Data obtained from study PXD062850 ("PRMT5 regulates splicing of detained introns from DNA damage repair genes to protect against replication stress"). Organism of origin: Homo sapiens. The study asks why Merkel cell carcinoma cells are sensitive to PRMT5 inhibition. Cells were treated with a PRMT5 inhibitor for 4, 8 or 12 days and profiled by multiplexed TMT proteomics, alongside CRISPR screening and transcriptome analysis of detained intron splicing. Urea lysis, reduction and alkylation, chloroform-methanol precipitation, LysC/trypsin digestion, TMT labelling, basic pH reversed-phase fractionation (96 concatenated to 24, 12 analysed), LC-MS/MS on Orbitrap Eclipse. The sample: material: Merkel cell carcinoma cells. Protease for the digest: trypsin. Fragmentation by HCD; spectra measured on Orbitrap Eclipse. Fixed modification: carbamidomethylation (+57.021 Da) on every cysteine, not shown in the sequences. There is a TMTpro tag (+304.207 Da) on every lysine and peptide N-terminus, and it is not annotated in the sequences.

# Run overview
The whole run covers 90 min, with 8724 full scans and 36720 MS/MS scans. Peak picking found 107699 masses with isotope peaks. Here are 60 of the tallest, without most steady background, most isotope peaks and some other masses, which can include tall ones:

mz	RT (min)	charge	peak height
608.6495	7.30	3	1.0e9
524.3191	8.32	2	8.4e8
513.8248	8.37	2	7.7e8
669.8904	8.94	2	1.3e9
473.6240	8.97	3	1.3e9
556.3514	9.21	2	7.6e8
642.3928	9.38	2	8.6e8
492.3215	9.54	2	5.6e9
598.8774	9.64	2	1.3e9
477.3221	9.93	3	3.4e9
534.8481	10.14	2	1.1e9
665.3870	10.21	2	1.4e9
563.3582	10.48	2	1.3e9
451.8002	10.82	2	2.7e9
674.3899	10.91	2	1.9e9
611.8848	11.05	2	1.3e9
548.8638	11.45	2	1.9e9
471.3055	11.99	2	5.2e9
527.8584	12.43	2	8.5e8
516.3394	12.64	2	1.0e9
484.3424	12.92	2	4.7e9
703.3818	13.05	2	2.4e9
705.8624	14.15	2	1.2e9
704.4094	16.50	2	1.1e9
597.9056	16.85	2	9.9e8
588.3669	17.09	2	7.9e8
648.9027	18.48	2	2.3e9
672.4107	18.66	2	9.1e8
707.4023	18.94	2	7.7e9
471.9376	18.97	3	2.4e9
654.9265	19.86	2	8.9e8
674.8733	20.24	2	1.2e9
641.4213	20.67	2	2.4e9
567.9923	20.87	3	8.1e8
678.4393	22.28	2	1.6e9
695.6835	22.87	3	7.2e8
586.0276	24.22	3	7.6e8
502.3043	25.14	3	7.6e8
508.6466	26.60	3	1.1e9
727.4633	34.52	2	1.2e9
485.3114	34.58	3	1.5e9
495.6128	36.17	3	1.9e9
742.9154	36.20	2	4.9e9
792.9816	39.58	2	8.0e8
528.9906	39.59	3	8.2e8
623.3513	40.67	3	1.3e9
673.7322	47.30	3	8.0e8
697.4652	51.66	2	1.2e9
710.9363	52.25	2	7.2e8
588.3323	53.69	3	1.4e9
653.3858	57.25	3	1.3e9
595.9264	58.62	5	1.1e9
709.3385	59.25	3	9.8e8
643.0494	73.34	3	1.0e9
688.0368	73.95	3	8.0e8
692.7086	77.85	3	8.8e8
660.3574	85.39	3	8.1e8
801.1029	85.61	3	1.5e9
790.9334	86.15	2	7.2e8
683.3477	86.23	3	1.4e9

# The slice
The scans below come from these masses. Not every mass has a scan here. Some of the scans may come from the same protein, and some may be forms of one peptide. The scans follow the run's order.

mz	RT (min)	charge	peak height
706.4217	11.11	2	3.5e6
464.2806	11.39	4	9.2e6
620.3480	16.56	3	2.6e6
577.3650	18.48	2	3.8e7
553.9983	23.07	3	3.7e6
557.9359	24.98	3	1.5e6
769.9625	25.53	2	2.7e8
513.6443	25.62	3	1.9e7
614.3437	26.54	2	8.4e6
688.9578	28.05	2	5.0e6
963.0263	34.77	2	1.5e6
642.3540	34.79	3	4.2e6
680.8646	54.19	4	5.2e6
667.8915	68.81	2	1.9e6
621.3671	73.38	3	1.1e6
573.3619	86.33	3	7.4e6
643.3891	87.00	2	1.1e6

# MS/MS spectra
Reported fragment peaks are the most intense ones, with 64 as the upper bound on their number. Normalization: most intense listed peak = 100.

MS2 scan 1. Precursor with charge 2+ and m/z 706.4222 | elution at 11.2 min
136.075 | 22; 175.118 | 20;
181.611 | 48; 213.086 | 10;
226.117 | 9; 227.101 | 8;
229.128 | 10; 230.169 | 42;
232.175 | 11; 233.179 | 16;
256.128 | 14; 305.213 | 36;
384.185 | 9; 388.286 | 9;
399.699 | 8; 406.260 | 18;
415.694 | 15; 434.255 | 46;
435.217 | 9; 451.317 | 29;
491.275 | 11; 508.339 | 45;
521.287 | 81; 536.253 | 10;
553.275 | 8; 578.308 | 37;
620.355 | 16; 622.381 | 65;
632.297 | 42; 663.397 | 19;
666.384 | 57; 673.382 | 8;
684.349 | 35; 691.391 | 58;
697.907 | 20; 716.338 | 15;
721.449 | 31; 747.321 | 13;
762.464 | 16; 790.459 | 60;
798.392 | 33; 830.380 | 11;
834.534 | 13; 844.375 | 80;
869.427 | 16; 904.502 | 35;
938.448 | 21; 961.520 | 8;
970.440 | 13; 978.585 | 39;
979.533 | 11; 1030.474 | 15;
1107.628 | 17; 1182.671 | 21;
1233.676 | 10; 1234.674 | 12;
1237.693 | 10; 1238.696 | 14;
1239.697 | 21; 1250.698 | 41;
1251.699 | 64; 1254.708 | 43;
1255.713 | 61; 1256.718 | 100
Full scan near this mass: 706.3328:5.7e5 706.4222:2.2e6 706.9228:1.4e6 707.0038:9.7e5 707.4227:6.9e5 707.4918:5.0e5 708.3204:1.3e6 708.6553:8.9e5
Peptide: EGSLVNGK
Estimated probability: 0.99
Lower-ranked matches: none
Protein: Fanconi anemia group I protein (FANCI, Q9NVI1)
Assigned peaks: y1 = 451.317, y2 = 508.339, y3 = 622.381, y4 = 721.449, y5 = 834.534, y7 = 978.585, b1 = 434.255, b2 = 491.275, b3 = 578.308, b4 = 691.391, b5 = 790.459, b6 = 904.502, b7 = 961.520, b4-H2O = 673.382, a1 = 406.260, a4 = 663.397, a5 = 762.464, precursor-NH3 2+ = 697.907, tag ion = 305.213

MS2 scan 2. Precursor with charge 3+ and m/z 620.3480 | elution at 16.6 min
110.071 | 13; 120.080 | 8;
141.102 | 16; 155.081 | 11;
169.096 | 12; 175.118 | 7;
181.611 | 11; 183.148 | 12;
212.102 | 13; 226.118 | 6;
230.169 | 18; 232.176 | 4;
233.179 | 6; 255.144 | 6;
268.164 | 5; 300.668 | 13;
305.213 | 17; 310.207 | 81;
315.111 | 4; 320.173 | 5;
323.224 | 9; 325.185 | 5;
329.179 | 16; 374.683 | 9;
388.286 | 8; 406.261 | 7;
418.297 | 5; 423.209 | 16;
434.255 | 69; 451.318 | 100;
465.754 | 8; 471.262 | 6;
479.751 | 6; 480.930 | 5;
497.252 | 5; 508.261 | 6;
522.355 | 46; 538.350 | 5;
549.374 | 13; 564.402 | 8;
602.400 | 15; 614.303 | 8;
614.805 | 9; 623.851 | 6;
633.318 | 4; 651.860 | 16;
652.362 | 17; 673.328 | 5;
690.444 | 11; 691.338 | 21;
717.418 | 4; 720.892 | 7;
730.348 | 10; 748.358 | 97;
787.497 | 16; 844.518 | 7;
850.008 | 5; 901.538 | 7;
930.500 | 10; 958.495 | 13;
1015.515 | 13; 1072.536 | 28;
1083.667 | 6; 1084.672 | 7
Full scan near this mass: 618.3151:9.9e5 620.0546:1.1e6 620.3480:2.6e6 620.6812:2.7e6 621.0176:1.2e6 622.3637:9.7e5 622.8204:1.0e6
Peptide: EPCGPLGGPAPAK
Estimated probability: 0.99
Lower-ranked matches: none
Protein: SKI family transcriptional corepressor 1 (SKOR1, P84550)
Assigned peaks: y1 = 451.318, y2 = 522.355, y3 2+ = 310.207, y4 = 690.444, y5 = 787.497, y6 = 844.518, y7 = 901.538, b1 = 434.255, b3 = 691.338, b4 = 748.358, b6 = 958.495, b7 = 1015.515, b8 = 1072.536, b3-H2O = 673.328, b4-H2O = 730.348, a1 = 406.261, a6 = 930.500, int PA-CO = 141.102, int GP = 155.081, int PA = 169.096, int GGP = 212.102, int GPA = 226.118, int GPL = 268.164, int PCG = 315.111, int GPLG = 325.185, tag ion = 305.213

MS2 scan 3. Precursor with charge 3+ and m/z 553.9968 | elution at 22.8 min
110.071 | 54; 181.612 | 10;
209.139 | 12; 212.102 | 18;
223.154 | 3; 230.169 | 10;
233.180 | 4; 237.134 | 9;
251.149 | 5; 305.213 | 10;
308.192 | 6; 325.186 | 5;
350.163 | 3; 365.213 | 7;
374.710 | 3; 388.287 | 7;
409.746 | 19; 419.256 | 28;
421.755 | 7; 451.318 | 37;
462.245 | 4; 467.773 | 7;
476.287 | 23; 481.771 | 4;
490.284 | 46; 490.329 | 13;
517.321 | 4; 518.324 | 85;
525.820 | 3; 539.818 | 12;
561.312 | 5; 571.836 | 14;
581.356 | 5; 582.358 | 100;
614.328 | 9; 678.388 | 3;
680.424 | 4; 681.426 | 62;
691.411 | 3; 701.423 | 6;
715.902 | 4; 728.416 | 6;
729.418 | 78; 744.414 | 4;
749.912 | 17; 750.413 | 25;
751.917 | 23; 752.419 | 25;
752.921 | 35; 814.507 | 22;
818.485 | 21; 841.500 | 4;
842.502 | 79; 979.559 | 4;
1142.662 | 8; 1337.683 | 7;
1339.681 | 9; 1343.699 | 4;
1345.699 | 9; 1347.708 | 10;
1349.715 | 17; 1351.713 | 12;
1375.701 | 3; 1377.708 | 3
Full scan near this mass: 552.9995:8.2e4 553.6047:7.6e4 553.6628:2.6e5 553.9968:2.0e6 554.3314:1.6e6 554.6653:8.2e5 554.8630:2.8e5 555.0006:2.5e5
Peptide: NVPNLHVMK
Estimated probability: 0.99
Lower-ranked matches: none
Protein: Small ribosomal subunit protein eS10 (RPS10, P46783) (or a close relative)
Assigned peaks: y1 = 451.318, y2 = 582.358, y3 = 681.426, y4 = 818.485, y4 2+ = 409.746, y7 = 1142.662, y7 2+ = 571.836, b1 = 419.256, b2 = 518.324, b4 = 729.418, b5 = 842.502, b6 = 979.559, b6 2+ = 490.284, b7 2+ = 539.818, b6-NH3 2+ = 481.771, a2 = 490.329, a4 = 701.423, a5 = 814.507, int HV-CO = 209.139, int PN = 212.102, int LH-CO = 223.154, int HV = 237.134, int LH = 251.149, int PNL = 325.186, int PNLH = 462.245, int PNLHV = 561.312, immonium H = 110.071, tag ion = 305.213

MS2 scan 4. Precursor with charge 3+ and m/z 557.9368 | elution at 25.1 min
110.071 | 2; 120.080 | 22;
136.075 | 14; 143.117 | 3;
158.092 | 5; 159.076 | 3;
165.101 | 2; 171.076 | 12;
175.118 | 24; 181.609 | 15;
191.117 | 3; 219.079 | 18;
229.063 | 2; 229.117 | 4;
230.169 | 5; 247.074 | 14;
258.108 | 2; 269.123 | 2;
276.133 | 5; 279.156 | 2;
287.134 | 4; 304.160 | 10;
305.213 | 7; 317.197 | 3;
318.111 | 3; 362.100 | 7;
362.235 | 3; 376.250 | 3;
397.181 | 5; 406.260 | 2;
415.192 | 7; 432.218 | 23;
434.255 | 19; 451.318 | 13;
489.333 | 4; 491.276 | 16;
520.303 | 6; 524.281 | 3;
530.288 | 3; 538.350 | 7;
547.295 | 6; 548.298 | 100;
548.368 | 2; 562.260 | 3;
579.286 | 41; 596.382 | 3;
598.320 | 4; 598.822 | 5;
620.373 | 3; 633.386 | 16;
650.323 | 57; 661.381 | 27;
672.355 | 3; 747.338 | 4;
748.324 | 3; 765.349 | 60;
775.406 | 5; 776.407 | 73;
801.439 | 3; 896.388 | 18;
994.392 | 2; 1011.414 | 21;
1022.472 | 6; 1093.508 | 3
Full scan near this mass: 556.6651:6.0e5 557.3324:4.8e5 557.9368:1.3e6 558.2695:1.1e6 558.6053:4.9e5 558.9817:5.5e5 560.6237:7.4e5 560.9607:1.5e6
Peptide: EGGIDMDAFQER
Estimated probability: 0.99
Lower-ranked matches: none
Protein: General transcription factor IIE subunit 1 (GTF2E1, P29083)
Assigned peaks: y1 = 175.118, y2 = 304.160, y3 = 432.218, y4 = 579.286, y5 = 650.323, y6 = 765.349, y7 = 896.388, y8 = 1011.414, b1 = 434.255, b2 = 491.276, b3 = 548.298, b4 = 661.381, b5 = 776.407, b7 = 1022.472, b8 = 1093.508, y1-NH3 = 158.092, y2-NH3 = 287.134, y3-NH3 = 415.192, y4-NH3 = 562.260, y6-H2O = 747.338, y6-NH3 = 748.324, y8-NH3 = 994.392, b3-H2O = 530.288, a1 = 406.260, a3 = 520.303, a4 = 633.386, int DM-CO = 219.079, int ID = 229.117, int DM = 247.074, int QE = 258.108, int FQ = 276.133, int MDA = 318.111, int DMD = 362.100, immonium F = 120.080, tag ion = 305.213

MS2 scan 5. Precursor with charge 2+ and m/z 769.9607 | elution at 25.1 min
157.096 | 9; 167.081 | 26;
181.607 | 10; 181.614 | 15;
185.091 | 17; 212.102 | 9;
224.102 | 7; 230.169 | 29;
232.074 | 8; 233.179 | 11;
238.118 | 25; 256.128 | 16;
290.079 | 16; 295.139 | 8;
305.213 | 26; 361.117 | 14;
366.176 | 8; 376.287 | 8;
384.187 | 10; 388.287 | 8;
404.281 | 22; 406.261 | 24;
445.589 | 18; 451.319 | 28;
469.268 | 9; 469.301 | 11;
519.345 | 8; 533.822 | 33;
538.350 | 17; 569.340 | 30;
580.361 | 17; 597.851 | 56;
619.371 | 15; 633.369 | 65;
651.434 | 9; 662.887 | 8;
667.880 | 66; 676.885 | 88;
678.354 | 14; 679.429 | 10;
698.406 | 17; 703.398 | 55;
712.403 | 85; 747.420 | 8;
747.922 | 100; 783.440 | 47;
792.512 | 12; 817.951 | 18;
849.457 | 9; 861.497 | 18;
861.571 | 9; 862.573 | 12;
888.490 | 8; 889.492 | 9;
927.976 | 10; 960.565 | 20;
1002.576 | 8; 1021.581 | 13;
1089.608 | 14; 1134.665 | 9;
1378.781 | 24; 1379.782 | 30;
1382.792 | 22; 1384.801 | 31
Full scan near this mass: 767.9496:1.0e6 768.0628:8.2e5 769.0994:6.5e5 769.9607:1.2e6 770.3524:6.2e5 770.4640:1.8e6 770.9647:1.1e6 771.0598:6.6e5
Peptide: VCNPIISK
Estimated probability: 0.90
Lower-ranked matches: none
Protein: Heat shock-related 70 kDa protein 2 (HSPA2, P54652)
Assigned peaks: y1 = 451.319, y2 = 538.350, y3 = 651.434, y5 = 861.571, b1 = 404.281, b3 = 678.354, b5 = 888.490, a1 = 376.287, tag ion = 305.213, b5 isotope = 889.492

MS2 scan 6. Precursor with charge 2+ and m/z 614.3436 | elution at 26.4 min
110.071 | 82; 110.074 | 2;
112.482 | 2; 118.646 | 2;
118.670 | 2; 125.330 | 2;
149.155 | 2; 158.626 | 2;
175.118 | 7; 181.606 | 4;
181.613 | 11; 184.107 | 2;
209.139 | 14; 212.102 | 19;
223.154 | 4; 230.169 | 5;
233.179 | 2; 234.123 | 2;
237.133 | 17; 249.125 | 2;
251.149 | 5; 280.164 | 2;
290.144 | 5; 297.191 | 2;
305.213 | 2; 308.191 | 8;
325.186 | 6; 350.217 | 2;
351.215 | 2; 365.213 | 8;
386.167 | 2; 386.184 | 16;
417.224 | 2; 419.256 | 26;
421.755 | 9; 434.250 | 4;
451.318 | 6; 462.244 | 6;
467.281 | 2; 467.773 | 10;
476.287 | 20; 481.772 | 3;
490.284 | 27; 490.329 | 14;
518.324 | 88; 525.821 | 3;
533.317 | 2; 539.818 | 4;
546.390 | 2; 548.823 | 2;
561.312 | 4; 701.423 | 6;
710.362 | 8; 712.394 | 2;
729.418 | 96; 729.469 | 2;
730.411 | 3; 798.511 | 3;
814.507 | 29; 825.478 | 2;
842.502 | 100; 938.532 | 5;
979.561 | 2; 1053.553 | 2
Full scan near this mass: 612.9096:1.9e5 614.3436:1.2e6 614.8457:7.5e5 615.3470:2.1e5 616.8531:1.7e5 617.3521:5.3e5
Relative to scan 3, the neutral mass is about 432.30 Da lighter. Recurring here: scan 3's b1, b2, b4, b5, b6, b6 2+ and b7 2+. Moved by the same mass: that scan's y3 to 249.125 (y2 here), y4 to 386.184 (y3 here), y7 to 710.362 (y6 here).
Peptide: NVPNLHVM
Estimated probability: 0.99
Lower-ranked matches: none
Protein: Small ribosomal subunit protein eS10 (RPS10, P46783) (or a close relative)
Assigned peaks: y2 = 249.125, y3 = 386.184, y6 = 710.362, b1 = 419.256, b2 = 518.324, b4 = 729.418, b5 = 842.502, b6 = 979.561, b6 2+ = 490.284, b7 2+ = 539.818, b4-NH3 = 712.394, b5-NH3 = 825.478, b6-NH3 2+ = 481.772, a2 = 490.329, a4 = 701.423, a5 = 814.507, int PN-CO = 184.107, int HV-CO = 209.139, int PN = 212.102, int LH-CO = 223.154, int HV = 237.133, int LH = 251.149, int PNL = 325.186, int LHV = 350.217, int PNLH = 462.244, int PNLHV = 561.312, immonium H = 110.071, tag ion = 305.213

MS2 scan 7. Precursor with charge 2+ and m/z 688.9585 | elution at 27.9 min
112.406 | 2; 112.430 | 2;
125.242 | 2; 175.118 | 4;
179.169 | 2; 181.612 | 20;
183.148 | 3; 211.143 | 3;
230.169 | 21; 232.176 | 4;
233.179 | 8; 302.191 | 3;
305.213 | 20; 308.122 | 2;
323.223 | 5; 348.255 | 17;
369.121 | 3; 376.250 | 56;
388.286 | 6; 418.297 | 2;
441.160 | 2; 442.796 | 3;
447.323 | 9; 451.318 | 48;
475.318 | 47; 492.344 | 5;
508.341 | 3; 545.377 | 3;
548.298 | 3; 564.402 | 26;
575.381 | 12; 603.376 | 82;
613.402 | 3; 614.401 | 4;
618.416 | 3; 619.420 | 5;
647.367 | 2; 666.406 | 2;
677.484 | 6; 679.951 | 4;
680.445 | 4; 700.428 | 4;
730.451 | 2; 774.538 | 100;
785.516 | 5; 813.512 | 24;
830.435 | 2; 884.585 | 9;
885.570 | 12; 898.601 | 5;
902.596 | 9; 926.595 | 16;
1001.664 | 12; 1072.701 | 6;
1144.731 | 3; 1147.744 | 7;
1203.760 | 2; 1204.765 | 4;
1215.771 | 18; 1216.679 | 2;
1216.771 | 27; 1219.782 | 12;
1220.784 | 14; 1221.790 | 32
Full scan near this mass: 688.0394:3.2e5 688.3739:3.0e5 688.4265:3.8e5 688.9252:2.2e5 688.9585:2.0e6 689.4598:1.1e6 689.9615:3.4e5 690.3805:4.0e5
Peptide: AVQPLLK
Estimated probability: 0.99
Lower-ranked matches: none
Protein: Fanconi anemia group I protein (FANCI, Q9NVI1)
Assigned peaks: y1 = 451.318, y2 = 564.402, y3 = 677.484, y4 = 774.538, y5 = 902.596, y6 = 1001.664, b1 = 376.250, b2 = 475.318, b3 = 603.376, b4 = 700.428, b5 = 813.512, b6 = 926.595, y5-NH3 = 885.570, a1 = 348.255, a2 = 447.323, a3 = 575.381, a5 = 785.516, a6 = 898.601, precursor-H2O 2+ = 679.951, precursor-NH3 2+ = 680.445, int PL-CO = 183.148, int PL = 211.143, tag ion = 305.213

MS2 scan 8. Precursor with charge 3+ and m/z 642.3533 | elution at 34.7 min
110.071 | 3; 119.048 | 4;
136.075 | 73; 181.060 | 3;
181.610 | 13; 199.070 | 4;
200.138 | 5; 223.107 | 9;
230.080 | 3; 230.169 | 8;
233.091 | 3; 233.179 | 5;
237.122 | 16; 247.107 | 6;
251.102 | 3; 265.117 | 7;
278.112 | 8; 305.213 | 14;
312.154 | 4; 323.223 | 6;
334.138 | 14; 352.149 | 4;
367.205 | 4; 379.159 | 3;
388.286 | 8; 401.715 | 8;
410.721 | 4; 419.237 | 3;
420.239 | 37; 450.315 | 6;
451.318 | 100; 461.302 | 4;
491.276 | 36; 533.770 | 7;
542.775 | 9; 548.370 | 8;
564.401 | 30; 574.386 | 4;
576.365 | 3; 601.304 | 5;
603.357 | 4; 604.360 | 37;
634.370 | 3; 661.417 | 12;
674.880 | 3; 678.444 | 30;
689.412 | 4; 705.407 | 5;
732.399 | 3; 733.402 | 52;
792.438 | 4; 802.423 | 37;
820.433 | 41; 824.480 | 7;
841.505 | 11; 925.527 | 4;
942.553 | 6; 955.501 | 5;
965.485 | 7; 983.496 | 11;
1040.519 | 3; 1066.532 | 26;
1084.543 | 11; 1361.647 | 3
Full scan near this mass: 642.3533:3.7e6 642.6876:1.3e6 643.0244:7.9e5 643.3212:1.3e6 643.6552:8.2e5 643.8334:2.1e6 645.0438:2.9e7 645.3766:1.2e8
Peptide: N(deam)ALESYTYNIK
Estimated probability: 0.99
Lower-ranked matches: none
Protein: Heat shock-related 70 kDa protein 2 (HSPA2, P54652)
Assigned peaks: y1 = 451.318, y2 = 564.401, y3 = 678.444, y4 = 841.505, y5 = 942.553, b1 = 420.239, b2 = 491.276, b3 = 604.360, b4 = 733.402, b5 = 820.433, b6 = 983.496, b7 = 1084.543, b9 = 1361.647, y3-NH3 = 661.417, y4-NH3 = 824.480, y5-NH3 = 925.527, b5-H2O = 802.423, b6-H2O = 965.485, b7-H2O = 1066.532, a3 = 576.365, a4 = 705.407, a5 = 792.438, a6 = 955.501, int SY-CO = 223.107, int SY-H2O = 233.091, int YT-CO = 237.122, int YT-H2O = 247.107, int SY = 251.102, int YT = 265.117, int YN = 278.112, int SYT-H2O = 334.138, int SYT = 352.149, int TYN = 379.159, immonium Y = 136.075, tag ion = 305.213

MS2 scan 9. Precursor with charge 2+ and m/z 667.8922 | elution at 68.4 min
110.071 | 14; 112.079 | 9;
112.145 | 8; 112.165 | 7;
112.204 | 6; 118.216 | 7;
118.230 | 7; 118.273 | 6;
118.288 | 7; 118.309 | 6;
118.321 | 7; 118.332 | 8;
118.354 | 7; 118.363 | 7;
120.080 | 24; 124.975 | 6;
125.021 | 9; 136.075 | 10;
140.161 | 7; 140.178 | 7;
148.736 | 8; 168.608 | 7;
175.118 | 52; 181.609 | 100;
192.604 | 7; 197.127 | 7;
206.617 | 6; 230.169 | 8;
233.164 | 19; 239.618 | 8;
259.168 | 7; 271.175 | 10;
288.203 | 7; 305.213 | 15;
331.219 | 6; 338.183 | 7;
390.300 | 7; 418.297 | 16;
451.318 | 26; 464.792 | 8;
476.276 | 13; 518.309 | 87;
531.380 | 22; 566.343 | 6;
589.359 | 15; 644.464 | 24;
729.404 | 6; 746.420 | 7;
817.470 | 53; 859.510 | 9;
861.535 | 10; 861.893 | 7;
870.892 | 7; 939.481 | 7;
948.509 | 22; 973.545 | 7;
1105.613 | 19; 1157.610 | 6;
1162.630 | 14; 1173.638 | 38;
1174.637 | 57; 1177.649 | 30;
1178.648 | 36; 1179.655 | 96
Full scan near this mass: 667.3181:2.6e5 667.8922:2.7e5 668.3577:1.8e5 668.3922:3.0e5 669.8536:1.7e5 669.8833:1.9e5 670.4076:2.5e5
Peptide: GNILDMVLR
Estimated probability: 0.99
Lower-ranked matches: none
Protein: Fanconi anemia group I protein (FANCI, Q9NVI1)
Assigned peaks: y1 = 175.118, y2 = 288.203, y4 = 518.309, y6 = 746.420, y7 = 859.510, y8 = 973.545, b2 = 476.276, b3 = 589.359, b5 = 817.470, b6 = 948.509, y2-NH3 = 271.175, tag ion = 305.213

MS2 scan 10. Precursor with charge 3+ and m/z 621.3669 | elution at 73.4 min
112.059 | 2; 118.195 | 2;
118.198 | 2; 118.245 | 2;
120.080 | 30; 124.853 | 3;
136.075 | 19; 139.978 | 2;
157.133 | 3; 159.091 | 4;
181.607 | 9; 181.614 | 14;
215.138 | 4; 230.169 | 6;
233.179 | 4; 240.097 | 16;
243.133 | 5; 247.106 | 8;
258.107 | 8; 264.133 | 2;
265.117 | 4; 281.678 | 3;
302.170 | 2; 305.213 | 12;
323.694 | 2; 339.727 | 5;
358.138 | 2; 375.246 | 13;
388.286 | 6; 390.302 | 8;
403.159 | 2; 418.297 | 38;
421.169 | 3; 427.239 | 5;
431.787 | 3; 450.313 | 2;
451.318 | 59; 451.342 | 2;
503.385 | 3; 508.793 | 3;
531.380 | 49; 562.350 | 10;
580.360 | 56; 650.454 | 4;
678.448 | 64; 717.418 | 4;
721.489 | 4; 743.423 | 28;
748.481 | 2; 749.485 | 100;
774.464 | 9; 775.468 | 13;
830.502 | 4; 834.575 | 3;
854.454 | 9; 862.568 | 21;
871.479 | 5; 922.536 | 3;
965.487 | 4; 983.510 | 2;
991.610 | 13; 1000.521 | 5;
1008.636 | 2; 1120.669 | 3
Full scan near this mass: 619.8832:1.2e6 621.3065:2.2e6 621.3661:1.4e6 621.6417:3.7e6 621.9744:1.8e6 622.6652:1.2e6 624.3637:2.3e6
Peptide: LIFAIEQYEK
Estimated probability: 0.99
Lower-ranked matches: none
Protein: Fanconi anemia group I protein (FANCI, Q9NVI1)
Assigned peaks: y1 = 451.318, y2 = 580.360, y3 = 743.423, y4 = 871.479, y5 = 1000.521, b1 = 418.297, b2 = 531.380, b3 = 678.448, b4 = 749.485, b5 = 862.568, b6 = 991.610, y2-H2O = 562.350, y2-H2O 2+ = 281.678, y4-NH3 = 854.454, y4-H2O 2+ = 427.239, a1 = 390.302, a2 = 503.385, a3 = 650.454, a4 = 721.489, a5 = 834.575, int IE-CO = 215.138, int EQ-H2O = 240.097, int IE = 243.133, int EQ = 258.107, int EQY-H2O = 403.159, int EQY = 421.169, immonium F = 120.080, immonium Y = 136.075, tag ion = 305.213

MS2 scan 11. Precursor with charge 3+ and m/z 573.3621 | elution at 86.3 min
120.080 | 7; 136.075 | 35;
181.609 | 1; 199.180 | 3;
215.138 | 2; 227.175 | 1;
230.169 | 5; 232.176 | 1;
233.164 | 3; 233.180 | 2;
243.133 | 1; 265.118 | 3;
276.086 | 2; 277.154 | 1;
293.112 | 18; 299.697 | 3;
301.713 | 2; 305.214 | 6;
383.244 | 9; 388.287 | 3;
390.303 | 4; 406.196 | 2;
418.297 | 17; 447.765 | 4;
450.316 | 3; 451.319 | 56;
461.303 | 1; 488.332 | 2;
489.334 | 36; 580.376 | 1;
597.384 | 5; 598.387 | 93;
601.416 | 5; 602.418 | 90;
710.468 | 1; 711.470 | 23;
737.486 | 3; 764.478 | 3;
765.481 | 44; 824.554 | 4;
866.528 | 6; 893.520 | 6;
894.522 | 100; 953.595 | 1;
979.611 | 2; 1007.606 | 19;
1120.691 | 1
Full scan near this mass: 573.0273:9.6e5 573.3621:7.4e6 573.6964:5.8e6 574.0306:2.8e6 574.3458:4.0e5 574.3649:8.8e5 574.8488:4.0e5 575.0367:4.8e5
Peptide: IAIYELLFK
Estimated probability: 0.99
Lower-ranked matches: none
Protein: Small ribosomal subunit protein eS10 (RPS10, P46783)
Assigned peaks: y1 = 451.319, y2 = 598.387, y2 2+ = 299.697, y3 = 711.470, y4 = 824.554, y5 = 953.595, b1 = 418.297, b2 = 489.334, b3 = 602.418, b4 = 765.481, b5 = 894.522, b6 = 1007.606, b7 = 1120.691, y2-H2O = 580.376, a1 = 390.303, a4 = 737.486, a5 = 866.528, a6 = 979.611, int LL-CO = 199.180, int EL-CO = 215.138, int LL = 227.175, int EL = 243.133, int YE-CO = 265.118, int IY = 277.154, int YE = 293.112, int IYE = 406.196, immonium F = 120.080, immonium Y = 136.075, tag ion = 305.214

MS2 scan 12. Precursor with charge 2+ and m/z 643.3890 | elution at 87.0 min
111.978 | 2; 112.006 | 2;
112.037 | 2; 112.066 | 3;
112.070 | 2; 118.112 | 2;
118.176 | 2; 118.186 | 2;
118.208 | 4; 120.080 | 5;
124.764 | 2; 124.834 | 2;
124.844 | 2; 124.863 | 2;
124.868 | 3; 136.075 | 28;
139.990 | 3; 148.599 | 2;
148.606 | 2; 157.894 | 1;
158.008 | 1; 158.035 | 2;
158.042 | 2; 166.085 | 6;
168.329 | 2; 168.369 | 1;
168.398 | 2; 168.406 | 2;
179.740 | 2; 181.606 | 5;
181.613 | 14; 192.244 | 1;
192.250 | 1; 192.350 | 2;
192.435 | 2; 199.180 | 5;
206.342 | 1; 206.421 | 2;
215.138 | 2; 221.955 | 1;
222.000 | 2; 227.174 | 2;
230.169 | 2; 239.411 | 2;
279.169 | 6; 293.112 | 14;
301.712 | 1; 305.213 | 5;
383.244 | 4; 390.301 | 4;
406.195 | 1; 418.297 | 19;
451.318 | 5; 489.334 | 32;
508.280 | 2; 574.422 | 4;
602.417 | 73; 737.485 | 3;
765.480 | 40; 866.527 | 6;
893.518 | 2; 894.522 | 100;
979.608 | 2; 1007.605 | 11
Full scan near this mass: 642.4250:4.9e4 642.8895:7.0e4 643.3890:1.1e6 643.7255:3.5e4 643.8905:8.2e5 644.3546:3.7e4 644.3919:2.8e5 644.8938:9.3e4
Relative to scan 11, this peptide measures about 432.30 Da lighter. Shared peaks include that scan's b1, b2, b3, b4, b5 and b6. Shifted by that mass: scan 11's y2 to 166.085 (y1 here), y3 to 279.169 (y2 here).
Peptide: IAIYELLF
Estimated probability: 0.99
Lower-ranked matches: none
Protein: Small ribosomal subunit protein eS10 (RPS10, P46783)
Assigned peaks: y1 = 166.085, y2 = 279.169, b1 = 418.297, b2 = 489.334, b3 = 602.417, b4 = 765.480, b5 = 894.522, b6 = 1007.605, a1 = 390.301, a3 = 574.422, a4 = 737.485, a5 = 866.527, a6 = 979.608, int LL-CO = 199.180, int LL = 227.174, int YE = 293.112, int IYE = 406.195, immonium F = 120.080, immonium Y = 136.075, tag ion = 305.213

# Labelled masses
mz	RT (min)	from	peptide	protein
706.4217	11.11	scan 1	EGSLVNGK	FANCI
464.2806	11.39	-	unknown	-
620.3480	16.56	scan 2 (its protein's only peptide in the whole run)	EPCGPLGGPAPAK	SKOR1 (rests on one peptide)
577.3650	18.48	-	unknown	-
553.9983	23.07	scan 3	NVPNLHVMK	RPS10 (or a close relative)
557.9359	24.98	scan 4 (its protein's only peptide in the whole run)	EGGIDMDAFQER	GTF2E1 (rests on one peptide)
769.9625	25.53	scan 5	VCNPIISK	HSPA2
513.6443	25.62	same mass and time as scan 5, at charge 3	VCNPIISK	HSPA2
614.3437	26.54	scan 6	NVPNLHVM	RPS10 (or a close relative)
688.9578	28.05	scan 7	AVQPLLK	FANCI
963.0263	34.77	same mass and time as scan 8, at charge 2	N(deam)ALESYTYNIK	HSPA2
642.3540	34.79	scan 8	N(deam)ALESYTYNIK	HSPA2
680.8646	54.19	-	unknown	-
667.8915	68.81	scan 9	GNILDMVLR	FANCI
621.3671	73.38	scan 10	LIFAIEQYEK	FANCI
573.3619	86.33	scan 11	IAIYELLFK	RPS10
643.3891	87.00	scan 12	IAIYELLF	RPS10

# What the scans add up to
- Scans 1, 7, 9 and 10: 4 peptides of Fanconi anemia group I protein (FANCI, Q9NVI1). These scans cover residues 118-125, 502-508, 1253-1262 and 1291-1299 of its 1328 residues.
- Scans 3, 6, 11 and 12: 4 peptides of Small ribosomal subunit protein eS10 (RPS10, P46783). These scans cover residues 9-17 and 39-47 of its 165 residues. 2 of the peptides could also come from a close relative.
- Scans 5 and 8: 2 peptides of Heat shock-related 70 kDa protein 2 (HSPA2, P54652). These scans cover residues 543-553 and 605-612 of its 639 residues.